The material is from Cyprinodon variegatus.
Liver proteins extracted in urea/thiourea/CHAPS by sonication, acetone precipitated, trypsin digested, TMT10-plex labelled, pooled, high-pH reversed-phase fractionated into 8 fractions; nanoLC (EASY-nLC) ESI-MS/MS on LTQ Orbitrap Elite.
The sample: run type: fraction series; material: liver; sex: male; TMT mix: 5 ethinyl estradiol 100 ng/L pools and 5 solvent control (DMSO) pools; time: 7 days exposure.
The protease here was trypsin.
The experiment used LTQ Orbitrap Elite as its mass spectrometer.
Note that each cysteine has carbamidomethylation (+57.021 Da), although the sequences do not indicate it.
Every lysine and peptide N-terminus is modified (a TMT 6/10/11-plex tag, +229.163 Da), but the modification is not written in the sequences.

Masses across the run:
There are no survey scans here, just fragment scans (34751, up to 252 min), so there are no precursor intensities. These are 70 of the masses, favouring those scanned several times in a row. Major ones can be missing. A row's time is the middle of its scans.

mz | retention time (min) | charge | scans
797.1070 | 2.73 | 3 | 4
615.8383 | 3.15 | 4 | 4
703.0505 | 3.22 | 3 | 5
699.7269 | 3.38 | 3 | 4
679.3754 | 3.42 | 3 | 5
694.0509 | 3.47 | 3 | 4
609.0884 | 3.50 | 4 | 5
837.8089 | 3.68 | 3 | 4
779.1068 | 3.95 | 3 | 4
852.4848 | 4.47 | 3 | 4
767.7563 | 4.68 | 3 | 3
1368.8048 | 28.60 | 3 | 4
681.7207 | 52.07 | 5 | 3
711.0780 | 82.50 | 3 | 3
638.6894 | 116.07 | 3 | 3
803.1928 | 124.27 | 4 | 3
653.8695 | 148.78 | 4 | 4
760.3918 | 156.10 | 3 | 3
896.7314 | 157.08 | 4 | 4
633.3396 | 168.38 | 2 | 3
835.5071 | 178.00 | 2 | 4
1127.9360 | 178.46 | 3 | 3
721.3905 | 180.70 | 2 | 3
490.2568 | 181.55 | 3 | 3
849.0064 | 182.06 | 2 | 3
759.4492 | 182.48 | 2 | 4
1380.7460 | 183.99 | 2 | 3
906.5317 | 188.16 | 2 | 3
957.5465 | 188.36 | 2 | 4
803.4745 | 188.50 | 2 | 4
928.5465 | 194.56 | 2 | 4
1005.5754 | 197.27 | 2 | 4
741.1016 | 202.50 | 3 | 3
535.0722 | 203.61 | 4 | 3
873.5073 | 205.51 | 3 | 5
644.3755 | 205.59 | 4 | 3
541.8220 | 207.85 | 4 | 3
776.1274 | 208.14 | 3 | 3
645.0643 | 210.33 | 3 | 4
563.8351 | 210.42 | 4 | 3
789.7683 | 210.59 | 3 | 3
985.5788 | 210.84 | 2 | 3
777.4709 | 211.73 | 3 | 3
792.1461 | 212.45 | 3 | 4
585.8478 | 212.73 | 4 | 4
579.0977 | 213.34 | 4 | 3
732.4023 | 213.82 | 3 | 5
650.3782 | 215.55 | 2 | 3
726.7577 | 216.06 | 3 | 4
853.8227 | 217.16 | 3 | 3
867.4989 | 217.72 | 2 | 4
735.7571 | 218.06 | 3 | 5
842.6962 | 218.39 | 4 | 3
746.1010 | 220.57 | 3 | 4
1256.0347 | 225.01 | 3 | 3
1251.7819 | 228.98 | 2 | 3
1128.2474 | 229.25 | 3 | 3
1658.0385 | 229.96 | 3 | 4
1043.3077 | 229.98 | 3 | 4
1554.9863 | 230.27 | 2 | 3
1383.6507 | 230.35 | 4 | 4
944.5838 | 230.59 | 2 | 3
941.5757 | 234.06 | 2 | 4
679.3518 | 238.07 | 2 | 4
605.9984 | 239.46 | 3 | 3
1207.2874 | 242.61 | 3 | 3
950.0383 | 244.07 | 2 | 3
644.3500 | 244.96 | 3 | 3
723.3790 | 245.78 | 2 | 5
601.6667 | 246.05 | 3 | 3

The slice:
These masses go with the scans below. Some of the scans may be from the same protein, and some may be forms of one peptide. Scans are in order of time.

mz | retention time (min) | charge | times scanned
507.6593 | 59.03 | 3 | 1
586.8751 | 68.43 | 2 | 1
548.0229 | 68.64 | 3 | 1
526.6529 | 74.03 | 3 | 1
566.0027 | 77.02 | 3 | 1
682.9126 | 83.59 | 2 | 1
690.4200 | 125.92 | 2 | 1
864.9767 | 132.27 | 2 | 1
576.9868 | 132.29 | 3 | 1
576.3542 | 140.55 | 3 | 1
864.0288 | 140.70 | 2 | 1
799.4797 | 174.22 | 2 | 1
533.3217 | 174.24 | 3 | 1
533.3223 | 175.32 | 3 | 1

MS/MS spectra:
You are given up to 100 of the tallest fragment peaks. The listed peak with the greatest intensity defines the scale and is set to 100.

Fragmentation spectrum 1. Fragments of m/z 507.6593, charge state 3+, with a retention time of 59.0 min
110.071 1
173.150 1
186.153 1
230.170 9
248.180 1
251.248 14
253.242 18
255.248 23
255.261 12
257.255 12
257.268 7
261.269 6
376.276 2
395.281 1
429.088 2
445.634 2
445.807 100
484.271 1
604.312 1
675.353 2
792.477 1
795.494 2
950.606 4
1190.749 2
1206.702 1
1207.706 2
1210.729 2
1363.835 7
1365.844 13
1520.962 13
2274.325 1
Best hit: TSGEALKK (good, 85%)
From: Endoplasmic reticulum transmembrane protein (A0A3Q2CSF8)
Peaks accounted for: 230.170 = whole tag, 376.276 = y1, 604.312 = b4, 675.353 = b5, 1190.749 = y7, 1520.962 = p

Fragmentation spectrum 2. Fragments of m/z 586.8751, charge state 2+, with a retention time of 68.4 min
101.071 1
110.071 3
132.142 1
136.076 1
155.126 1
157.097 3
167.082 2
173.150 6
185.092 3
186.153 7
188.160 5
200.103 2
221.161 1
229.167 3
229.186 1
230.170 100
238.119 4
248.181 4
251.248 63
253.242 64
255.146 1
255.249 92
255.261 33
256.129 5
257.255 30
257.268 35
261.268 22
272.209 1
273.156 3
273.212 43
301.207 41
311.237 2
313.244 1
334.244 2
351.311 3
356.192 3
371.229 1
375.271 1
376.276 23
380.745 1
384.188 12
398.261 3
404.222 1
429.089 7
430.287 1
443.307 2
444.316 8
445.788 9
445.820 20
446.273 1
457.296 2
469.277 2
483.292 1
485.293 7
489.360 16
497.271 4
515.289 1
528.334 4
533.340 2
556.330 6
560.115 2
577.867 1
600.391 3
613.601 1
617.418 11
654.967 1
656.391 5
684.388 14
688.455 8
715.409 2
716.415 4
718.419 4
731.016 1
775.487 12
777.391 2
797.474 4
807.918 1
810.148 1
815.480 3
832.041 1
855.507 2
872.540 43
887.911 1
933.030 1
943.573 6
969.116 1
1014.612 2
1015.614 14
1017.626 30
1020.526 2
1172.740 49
Best hit: APSAQLK (firm, 99%)
From: Adenylate kinase 2, mitochondrial (AK2, A0A3Q2DCP3)
Peaks accounted for: 101.071 = imm. Q, 230.170 = whole tag, 238.119 = internal PSA-H2O, 256.129 = internal PSA, 273.212 = a1, 301.207 = b1, 376.276 = y1, 384.188 = internal PSAQ, 398.261 = b2, 457.296 = a3, 485.293 = b3, 489.360 = y2, 497.271 = internal PSAQL, 528.334 = a4, 556.330 = b4, 577.867 = p-H2O 2+, 600.391 = y3-NH3, 617.418 = y3, 656.391 = a5, 684.388 = b5, 688.455 = y4, 775.487 = y5, 797.474 = b6, 855.507 = y6-NH3, 872.540 = y6, 1172.740 = p

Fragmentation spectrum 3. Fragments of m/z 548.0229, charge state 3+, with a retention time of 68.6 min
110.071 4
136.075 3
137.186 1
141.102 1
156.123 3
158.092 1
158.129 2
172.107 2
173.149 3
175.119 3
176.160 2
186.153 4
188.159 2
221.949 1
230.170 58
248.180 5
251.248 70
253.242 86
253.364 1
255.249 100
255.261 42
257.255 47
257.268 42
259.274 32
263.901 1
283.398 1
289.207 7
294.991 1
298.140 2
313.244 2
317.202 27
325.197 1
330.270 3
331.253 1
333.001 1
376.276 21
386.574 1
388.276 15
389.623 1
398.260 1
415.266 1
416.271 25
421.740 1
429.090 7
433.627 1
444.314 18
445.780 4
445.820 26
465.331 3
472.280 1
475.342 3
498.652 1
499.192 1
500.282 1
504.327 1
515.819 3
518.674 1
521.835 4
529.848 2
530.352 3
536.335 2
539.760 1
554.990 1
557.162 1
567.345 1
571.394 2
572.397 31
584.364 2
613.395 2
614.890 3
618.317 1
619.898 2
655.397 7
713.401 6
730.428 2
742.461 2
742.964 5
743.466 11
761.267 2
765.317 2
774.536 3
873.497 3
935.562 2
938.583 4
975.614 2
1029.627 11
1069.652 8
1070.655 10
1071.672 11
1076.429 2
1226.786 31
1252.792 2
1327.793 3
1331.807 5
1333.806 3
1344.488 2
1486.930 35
Best hit: SVPAEKPVK (firm, 99%)
From: SRP receptor subunit alpha (A0A3Q2DDF1)
Peaks accounted for: 230.170 = whole tag, 289.207 = a1, 317.202 = b1, 376.276 = y1, 388.276 = a2, 398.260 = b2-H2O, 416.271 = b2, 465.331 = y4 2+, 475.342 = y2, 529.848 = y5 2+, 572.397 = y3, 584.364 = b4, 713.401 = b5, 1070.655 = b6, 1226.786 = y7

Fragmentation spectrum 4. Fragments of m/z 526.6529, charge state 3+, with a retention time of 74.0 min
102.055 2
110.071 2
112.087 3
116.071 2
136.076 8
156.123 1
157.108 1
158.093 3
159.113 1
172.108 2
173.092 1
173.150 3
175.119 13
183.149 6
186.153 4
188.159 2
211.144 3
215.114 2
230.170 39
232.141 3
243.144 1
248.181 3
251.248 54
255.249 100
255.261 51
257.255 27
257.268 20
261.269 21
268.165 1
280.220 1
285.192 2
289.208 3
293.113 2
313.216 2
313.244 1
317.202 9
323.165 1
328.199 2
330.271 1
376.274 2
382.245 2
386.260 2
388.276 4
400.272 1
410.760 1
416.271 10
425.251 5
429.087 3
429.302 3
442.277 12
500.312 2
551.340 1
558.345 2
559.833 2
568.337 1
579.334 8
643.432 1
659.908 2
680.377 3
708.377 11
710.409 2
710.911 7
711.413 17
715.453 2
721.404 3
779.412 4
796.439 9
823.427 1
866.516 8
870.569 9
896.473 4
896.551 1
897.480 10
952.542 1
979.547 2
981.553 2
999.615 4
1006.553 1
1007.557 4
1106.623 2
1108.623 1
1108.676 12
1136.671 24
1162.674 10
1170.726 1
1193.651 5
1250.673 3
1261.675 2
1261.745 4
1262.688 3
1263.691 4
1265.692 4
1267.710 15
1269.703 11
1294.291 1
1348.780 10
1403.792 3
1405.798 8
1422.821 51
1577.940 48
Best hit: SVYEAKPLGR (firm, 99%)
From: P1, F-box associated domain containing (A0A3Q2CXG2)
Peaks accounted for: 102.055 = imm. E, 112.087 = imm. R-NH3, 136.076 = imm. Y, 157.108 = y1-H2O, 158.093 = y1-NH3, 175.119 = y1, 215.114 = y2-NH3, 230.170 = whole tag, 232.141 = y2, 289.208 = a1, 317.202 = b1, 328.199 = y3-NH3, 388.276 = a2, 400.272 = y5 2+, 416.271 = b2, 425.251 = y4-NH3, 442.277 = y4, 500.312 = y7 2+, 551.340 = a3, 559.833 = b6-H2O 2+, 579.334 = b3, 680.377 = a4, 708.377 = b4, 779.412 = b5, 870.569 = y6, 999.615 = y7, 1108.676 = a6, 1136.671 = b6, 1162.674 = y8, 1261.745 = y9, 1577.940 = p

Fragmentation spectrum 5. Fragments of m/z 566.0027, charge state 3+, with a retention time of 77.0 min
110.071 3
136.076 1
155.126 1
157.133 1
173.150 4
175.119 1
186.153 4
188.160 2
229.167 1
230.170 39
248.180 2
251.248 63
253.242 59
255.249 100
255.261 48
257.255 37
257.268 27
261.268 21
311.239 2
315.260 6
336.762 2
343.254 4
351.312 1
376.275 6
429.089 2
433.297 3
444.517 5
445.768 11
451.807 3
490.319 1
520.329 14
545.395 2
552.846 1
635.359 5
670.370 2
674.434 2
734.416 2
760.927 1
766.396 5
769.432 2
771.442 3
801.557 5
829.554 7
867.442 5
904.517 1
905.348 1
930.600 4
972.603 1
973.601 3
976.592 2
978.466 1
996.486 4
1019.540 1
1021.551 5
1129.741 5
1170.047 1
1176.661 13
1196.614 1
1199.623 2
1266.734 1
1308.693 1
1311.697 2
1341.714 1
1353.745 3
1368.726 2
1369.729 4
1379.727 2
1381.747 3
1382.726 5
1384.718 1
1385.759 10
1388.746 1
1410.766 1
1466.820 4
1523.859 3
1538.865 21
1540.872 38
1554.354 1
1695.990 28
Best hit: LKETMDSGK (good, 90%)
From: Adenylate kinase 2, mitochondrial (AK2, A0A3Q2DCP3)
Peaks accounted for: 230.170 = whole tag, 315.260 = a1, 343.254 = b1, 376.275 = y1, 433.297 = y2, 520.329 = y3, 635.359 = y4, 766.396 = y5, 801.557 = a3, 829.554 = b3, 867.442 = y6, 930.600 = b4, 978.466 = y7-H2O, 996.486 = y7, 1176.661 = b6, 1353.745 = y8, 1695.990 = p

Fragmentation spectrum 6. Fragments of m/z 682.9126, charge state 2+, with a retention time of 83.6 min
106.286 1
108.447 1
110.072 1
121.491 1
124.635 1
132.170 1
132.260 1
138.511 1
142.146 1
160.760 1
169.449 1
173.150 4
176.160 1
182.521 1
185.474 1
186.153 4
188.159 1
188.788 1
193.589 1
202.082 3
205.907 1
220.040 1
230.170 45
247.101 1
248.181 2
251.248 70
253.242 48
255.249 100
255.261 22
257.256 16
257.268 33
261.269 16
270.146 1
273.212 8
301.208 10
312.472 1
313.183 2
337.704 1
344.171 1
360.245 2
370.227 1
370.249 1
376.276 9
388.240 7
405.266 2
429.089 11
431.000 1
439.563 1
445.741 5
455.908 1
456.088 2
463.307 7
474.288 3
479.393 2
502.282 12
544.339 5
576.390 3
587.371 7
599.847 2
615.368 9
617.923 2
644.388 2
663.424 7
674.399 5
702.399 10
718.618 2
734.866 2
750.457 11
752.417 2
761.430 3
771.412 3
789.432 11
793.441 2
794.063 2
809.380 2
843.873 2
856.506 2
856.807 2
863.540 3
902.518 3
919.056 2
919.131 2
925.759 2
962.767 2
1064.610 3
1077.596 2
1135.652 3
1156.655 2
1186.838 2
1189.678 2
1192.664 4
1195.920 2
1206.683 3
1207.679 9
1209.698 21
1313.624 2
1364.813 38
Best hit: ASNLSSLSK (firm, 99%)
From: SEC22 homolog B, vesicle trafficking protein b (A0A3Q2FZA3)
Peaks accounted for: 230.170 = whole tag, 273.212 = a1, 301.208 = b1, 360.245 = a2, 370.227 = b2-H2O, 376.276 = y1, 388.240 = b2, 463.307 = y2, 474.288 = a3, 502.282 = b3, 576.390 = y3, 587.371 = a4, 615.368 = b4, 663.424 = y4, 674.399 = p-NH3 2+, 702.399 = b5, 750.457 = y5, 761.430 = a6, 789.432 = b6, 863.540 = y6, 902.518 = b7, 1064.610 = y8, 1364.813 = p

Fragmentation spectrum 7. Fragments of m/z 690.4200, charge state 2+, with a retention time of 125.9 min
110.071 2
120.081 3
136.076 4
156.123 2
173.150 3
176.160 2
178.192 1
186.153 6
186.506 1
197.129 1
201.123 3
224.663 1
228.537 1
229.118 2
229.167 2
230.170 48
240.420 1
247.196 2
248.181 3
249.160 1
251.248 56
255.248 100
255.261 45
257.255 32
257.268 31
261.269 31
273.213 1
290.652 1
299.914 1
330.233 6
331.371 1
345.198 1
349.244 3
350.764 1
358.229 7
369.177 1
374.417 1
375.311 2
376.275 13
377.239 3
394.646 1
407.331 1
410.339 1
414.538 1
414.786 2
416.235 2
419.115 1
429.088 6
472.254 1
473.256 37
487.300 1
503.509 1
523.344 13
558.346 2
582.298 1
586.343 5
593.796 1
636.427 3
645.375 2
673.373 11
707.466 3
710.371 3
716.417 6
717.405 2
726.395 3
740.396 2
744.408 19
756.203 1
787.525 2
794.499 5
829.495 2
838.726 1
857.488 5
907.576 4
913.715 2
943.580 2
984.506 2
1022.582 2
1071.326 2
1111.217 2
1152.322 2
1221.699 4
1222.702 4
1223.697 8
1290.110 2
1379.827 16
Best hit: QDISAIFK (firm, 99%)
From: ADP-ribosylation factor GTPase activating protein 3 (A0A3Q2FTC0)
Peaks accounted for: 120.081 = imm. F, 230.170 = whole tag, 330.233 = a1, 358.229 = b1, 376.275 = y1, 473.256 = b2, 523.344 = y2, 558.346 = a3, 586.343 = b3, 636.427 = y3, 645.375 = a4, 673.373 = b4, 707.466 = y4, 716.417 = a5, 726.395 = b5-H2O, 744.408 = b5, 794.499 = y5, 829.495 = a6, 857.488 = b6, 907.576 = y6, 1379.827 = p

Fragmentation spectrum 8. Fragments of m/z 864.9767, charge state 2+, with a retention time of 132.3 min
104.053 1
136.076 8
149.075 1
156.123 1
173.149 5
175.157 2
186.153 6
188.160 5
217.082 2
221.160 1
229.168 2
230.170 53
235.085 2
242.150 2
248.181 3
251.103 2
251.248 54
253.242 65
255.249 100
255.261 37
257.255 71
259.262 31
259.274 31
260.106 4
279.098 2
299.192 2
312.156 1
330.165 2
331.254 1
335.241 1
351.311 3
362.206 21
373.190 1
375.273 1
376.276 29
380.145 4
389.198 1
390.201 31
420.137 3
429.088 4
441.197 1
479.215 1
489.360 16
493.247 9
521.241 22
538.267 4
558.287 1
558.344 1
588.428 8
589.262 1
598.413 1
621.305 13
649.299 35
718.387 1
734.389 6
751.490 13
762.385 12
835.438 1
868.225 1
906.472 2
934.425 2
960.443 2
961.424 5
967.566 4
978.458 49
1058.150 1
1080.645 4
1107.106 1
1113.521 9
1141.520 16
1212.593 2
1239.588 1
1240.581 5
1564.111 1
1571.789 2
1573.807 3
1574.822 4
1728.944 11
Best hit: CMQLTDYVIK (firm, 99%)
From: Large ribosomal subunit protein eL14 (A0A3Q2DLH5)
Peaks accounted for: 104.053 = imm. M, 136.076 = imm. Y, 230.170 = whole tag, 312.156 = internal LTD-H2O, 330.165 = internal LTD, 362.206 = a1, 373.190 = internal MQL, 376.276 = y1, 380.145 = internal TDY, 390.201 = b1, 479.215 = internal TDYV, 489.360 = y2, 493.247 = a2, 521.241 = b2, 588.428 = y3, 621.305 = a3, 649.299 = b3, 734.389 = a4, 751.490 = y4, 762.385 = b4, 960.443 = b6-H2O, 961.424 = b6-NH3, 967.566 = y6, 978.458 = b6, 1080.645 = y7, 1113.521 = a7, 1141.520 = b7, 1212.593 = a8, 1240.581 = b8, 1728.944 = p

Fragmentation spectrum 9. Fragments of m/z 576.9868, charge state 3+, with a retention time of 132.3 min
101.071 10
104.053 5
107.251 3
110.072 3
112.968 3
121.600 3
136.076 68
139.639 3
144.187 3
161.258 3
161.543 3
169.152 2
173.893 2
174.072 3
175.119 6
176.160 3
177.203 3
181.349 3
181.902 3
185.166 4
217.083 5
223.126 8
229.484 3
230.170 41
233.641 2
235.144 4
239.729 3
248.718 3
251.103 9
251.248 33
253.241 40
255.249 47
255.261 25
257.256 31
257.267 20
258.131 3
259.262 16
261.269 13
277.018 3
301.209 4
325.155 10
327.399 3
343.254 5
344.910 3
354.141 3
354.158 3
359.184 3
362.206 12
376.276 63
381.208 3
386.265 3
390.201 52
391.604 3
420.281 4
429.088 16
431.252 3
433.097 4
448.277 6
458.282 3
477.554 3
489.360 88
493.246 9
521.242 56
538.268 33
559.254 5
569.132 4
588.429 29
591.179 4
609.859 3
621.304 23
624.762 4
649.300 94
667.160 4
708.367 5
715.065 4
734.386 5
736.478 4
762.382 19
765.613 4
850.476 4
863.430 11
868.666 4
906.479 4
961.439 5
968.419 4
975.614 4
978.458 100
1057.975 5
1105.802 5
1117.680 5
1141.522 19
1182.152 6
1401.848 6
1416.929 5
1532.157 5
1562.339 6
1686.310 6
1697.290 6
The same neutral mass as scan 8, in a different charge state and at about the same time. Recurring here: scan 8's b2, b3, b4, b6, b7, y1, y2 and y3.
Best hit: CMQLTDYVIK (firm, 99%)
From: Large ribosomal subunit protein eL14 (A0A3Q2DLH5)
Peaks accounted for: 101.071 = imm. Q, 104.053 = imm. M, 136.076 = imm. Y, 217.083 = internal TD, 230.170 = whole tag, 362.206 = a1, 376.276 = y1, 390.201 = b1, 489.360 = y2, 493.246 = a2, 521.242 = b2, 588.429 = y3, 621.304 = a3, 649.300 = b3, 734.386 = a4, 762.382 = b4, 863.430 = b5, 961.439 = b6-NH3, 978.458 = b6, 1141.522 = b7

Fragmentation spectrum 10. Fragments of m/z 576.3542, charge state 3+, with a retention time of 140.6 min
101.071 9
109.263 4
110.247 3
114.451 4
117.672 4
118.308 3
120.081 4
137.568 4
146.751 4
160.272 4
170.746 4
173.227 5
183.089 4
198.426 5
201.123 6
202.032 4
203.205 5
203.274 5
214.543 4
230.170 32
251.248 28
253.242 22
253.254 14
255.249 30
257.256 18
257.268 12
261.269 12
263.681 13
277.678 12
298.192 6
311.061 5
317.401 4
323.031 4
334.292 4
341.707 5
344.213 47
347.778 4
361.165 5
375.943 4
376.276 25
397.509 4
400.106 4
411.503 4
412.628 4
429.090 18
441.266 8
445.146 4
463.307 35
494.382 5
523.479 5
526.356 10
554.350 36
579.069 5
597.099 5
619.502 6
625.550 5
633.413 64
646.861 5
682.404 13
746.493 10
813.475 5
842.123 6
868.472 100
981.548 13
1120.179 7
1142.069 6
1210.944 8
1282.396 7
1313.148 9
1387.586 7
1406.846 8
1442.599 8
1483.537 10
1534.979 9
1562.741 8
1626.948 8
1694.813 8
Best hit: NPLQADIIGLSK (firm, 99%)
From: Ceramide synthase 3a (A0A3Q2DBE9)
Peaks accounted for: 101.071 = imm. Q, 201.123 = internal LS, 230.170 = whole tag, 344.213 = b1, 376.276 = y1, 441.266 = b2, 463.307 = y2, 526.356 = a3, 554.350 = b3, 633.413 = y4, 682.404 = b4, 746.493 = y5, 868.472 = b6, 981.548 = b7

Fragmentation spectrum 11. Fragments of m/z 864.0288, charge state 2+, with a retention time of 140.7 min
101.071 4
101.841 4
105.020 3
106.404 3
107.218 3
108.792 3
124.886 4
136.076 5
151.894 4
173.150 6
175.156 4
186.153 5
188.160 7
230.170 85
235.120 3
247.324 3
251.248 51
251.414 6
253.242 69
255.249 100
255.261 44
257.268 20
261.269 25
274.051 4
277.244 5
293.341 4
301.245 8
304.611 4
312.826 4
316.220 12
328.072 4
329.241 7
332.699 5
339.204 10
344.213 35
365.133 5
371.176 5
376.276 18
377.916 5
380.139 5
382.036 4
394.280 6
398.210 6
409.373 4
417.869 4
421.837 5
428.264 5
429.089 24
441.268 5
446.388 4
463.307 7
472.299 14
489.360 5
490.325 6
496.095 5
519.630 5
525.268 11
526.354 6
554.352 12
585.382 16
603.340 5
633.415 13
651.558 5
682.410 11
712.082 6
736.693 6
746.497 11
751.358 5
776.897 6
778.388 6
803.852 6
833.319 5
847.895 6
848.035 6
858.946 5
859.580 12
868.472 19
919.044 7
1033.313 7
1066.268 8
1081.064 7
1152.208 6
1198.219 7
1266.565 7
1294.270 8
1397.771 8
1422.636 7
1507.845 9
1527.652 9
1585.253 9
The same neutral mass as scan 10, in a different charge state and at about the same time. Recurring here: that scan's b2, b3, b4, b6, y1, y2, y4 and y5.
Best hit: NPLQADIIGLSK (firm, 99%)
From: Ceramide synthase 3a (A0A3Q2DBE9)
Peaks accounted for: 101.071 = imm. Q, 230.170 = whole tag, 316.220 = a1, 344.213 = b1, 376.276 = y1, 441.268 = b2, 463.307 = y2, 526.354 = a3, 554.352 = b3, 633.415 = y4, 682.410 = b4, 746.497 = y5, 859.580 = y6, 868.472 = b6

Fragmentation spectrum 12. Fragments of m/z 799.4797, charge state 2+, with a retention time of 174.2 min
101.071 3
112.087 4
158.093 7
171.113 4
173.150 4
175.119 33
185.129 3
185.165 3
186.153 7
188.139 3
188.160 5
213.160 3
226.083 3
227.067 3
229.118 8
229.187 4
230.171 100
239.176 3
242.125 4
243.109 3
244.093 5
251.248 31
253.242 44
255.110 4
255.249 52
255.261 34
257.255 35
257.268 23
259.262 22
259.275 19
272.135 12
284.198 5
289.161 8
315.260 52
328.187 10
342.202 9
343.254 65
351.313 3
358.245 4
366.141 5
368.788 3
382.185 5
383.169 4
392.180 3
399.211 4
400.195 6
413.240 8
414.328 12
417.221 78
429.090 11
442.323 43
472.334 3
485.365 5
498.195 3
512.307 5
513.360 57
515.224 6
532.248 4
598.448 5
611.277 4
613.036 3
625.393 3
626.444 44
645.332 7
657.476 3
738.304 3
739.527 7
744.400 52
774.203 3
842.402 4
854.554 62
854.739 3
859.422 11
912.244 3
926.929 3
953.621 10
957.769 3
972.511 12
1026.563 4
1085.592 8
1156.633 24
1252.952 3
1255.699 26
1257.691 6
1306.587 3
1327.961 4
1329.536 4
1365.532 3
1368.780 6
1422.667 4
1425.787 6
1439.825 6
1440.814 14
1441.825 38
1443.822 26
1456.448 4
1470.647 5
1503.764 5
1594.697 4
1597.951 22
Best hit: LVAIIDVIDQNR (firm, 99%)
From: Large ribosomal subunit protein eL14 (A0A3Q2DLH5)
Peaks accounted for: 101.071 = imm. Q, 112.087 = imm. R-NH3, 158.093 = y1-NH3, 171.113 = internal VA, 175.119 = y1, 185.129 = internal AI, 185.165 = internal VI-CO, 213.160 = internal VI, 229.118 = internal ID, 230.171 = whole tag, 243.109 = internal QN, 244.093 = internal DQ, 272.135 = y2-NH3, 284.198 = internal VAI, 289.161 = y2, 315.260 = a1, 328.187 = internal IDV, 342.202 = internal IID, 343.254 = b1, 399.211 = y3-H2O, 400.195 = y3-NH3, 413.240 = internal AIID, 414.328 = a2, 417.221 = y3, 442.323 = b2, 485.365 = a3, 513.360 = b3, 515.224 = y4-NH3, 532.248 = y4, 598.448 = a4, 626.444 = b4, 645.332 = y5, 739.527 = b5, 744.400 = y6, 842.402 = y7-NH3, 854.554 = b6, 859.422 = y7, 953.621 = b7, 972.511 = y8, 1085.592 = y9, 1156.633 = y10, 1255.699 = y11, 1597.951 = p

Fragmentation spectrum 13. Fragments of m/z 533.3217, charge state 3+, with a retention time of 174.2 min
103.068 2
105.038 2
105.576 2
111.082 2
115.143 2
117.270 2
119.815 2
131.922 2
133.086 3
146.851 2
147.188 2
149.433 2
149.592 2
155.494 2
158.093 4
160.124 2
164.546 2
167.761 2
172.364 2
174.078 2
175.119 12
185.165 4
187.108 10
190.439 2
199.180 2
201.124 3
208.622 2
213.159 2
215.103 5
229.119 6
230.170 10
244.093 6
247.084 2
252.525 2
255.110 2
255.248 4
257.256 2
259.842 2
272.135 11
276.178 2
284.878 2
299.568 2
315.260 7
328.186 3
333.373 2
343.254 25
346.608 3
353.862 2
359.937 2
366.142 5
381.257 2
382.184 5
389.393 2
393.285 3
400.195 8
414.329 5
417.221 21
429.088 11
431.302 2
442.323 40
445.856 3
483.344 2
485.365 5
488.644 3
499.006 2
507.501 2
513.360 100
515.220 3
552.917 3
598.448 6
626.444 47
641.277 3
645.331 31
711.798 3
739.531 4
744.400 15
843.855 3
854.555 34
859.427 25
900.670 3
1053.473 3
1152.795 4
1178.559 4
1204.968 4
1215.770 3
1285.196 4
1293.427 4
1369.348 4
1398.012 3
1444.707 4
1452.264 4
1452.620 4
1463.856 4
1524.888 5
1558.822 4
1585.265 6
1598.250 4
The same neutral mass as scan 12, at another charge and at about the same time. The peaks in common include that scan's b4, b5, b6, y1, y3, y5, y6 and y7.
Best hit: LVAIIDVIDQNR (firm, 99%)
From: Large ribosomal subunit protein eL14 (A0A3Q2DLH5)
Peaks accounted for: 158.093 = y1-NH3, 175.119 = y1, 185.165 = internal VI-CO, 187.108 = internal DV-CO, 201.124 = internal ID-CO, 213.159 = internal VI, 215.103 = internal DV, 229.119 = internal ID, 230.170 = whole tag, 244.093 = internal DQ, 272.135 = y2-NH3, 315.260 = a1, 328.186 = internal IDV, 343.254 = b1, 400.195 = y3-NH3, 414.329 = a2, 417.221 = y3, 442.323 = b2, 485.365 = a3, 513.360 = b3, 515.220 = y4-NH3, 598.448 = a4, 626.444 = b4, 645.331 = y5, 739.531 = b5, 744.400 = y6, 854.555 = b6, 859.427 = y7

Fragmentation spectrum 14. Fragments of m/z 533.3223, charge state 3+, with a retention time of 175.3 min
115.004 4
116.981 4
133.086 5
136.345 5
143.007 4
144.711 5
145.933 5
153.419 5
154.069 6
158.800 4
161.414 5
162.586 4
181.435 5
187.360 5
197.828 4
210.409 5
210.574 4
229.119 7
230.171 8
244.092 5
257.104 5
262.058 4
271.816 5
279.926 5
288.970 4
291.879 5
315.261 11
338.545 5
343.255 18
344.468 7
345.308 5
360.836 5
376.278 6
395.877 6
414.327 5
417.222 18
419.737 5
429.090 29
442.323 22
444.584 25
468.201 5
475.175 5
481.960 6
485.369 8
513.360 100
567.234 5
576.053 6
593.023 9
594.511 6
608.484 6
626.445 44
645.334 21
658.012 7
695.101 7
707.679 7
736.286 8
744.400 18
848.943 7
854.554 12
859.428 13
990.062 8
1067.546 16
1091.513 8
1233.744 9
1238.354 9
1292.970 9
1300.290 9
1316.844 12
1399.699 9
The same neutral mass as scan 12, in a different charge state. Shared peaks include scan 12's b2, b3, b4, b6, y3, y5, y6 and y7.
Best hit: LVAIIDVIDQNR (firm, 99%)
From: Large ribosomal subunit protein eL14 (A0A3Q2DLH5)
Peaks accounted for: 229.119 = internal ID, 230.171 = whole tag, 244.092 = internal DQ, 315.261 = a1, 343.255 = b1, 414.327 = a2, 417.222 = y3, 442.323 = b2, 485.369 = a3, 513.360 = b3, 626.445 = b4, 645.334 = y5, 744.400 = y6, 854.554 = b6, 859.428 = y7

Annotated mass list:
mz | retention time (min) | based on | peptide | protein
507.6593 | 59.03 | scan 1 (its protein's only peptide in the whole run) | TSGEALKK | Endoplasmic reticulum transmembrane protein (A0A3Q2CSF8) (rests on one peptide)
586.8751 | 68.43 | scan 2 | APSAQLK | AK2
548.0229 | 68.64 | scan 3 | SVPAEKPVK | SRP receptor subunit alpha (A0A3Q2DDF1)
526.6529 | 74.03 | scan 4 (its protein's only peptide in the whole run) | SVYEAKPLGR | P1, F-box associated domain containing (A0A3Q2CXG2) (rests on one peptide)
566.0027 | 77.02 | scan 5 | LKETMDSGK | AK2
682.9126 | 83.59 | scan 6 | ASNLSSLSK | SEC22 homolog B, vesicle trafficking protein b (A0A3Q2FZA3)
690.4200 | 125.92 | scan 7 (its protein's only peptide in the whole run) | QDISAIFK | ADP-ribosylation factor GTPase activating protein 3 (A0A3Q2FTC0) (rests on one peptide)
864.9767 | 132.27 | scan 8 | CMQLTDYVIK | Large ribosomal subunit protein eL14 (A0A3Q2DLH5)
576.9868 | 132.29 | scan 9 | CMQLTDYVIK | Large ribosomal subunit protein eL14 (A0A3Q2DLH5)
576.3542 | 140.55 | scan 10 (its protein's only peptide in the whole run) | NPLQADIIGLSK | Ceramide synthase 3a (A0A3Q2DBE9) (rests on one peptide)
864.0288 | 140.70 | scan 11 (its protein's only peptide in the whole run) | NPLQADIIGLSK | Ceramide synthase 3a (A0A3Q2DBE9) (rests on one peptide)
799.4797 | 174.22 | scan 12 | LVAIIDVIDQNR | Large ribosomal subunit protein eL14 (A0A3Q2DLH5)
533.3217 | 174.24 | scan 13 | LVAIIDVIDQNR | Large ribosomal subunit protein eL14 (A0A3Q2DLH5)
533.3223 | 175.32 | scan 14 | LVAIIDVIDQNR | Large ribosomal subunit protein eL14 (A0A3Q2DLH5)

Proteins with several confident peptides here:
- Scans 2 and 5: 2 peptides of Adenylate kinase 2, mitochondrial (AK2, A0A3Q2DCP3). These scans cover residues 2-8 and 66-74 of its 243 residues.
- Scans 8, 9, 12, 13 and 14: 2 peptides of Large ribosomal subunit protein eL14 (A0A3Q2DLH5). These scans cover residues 31-42 and 61-70 of its 144 residues.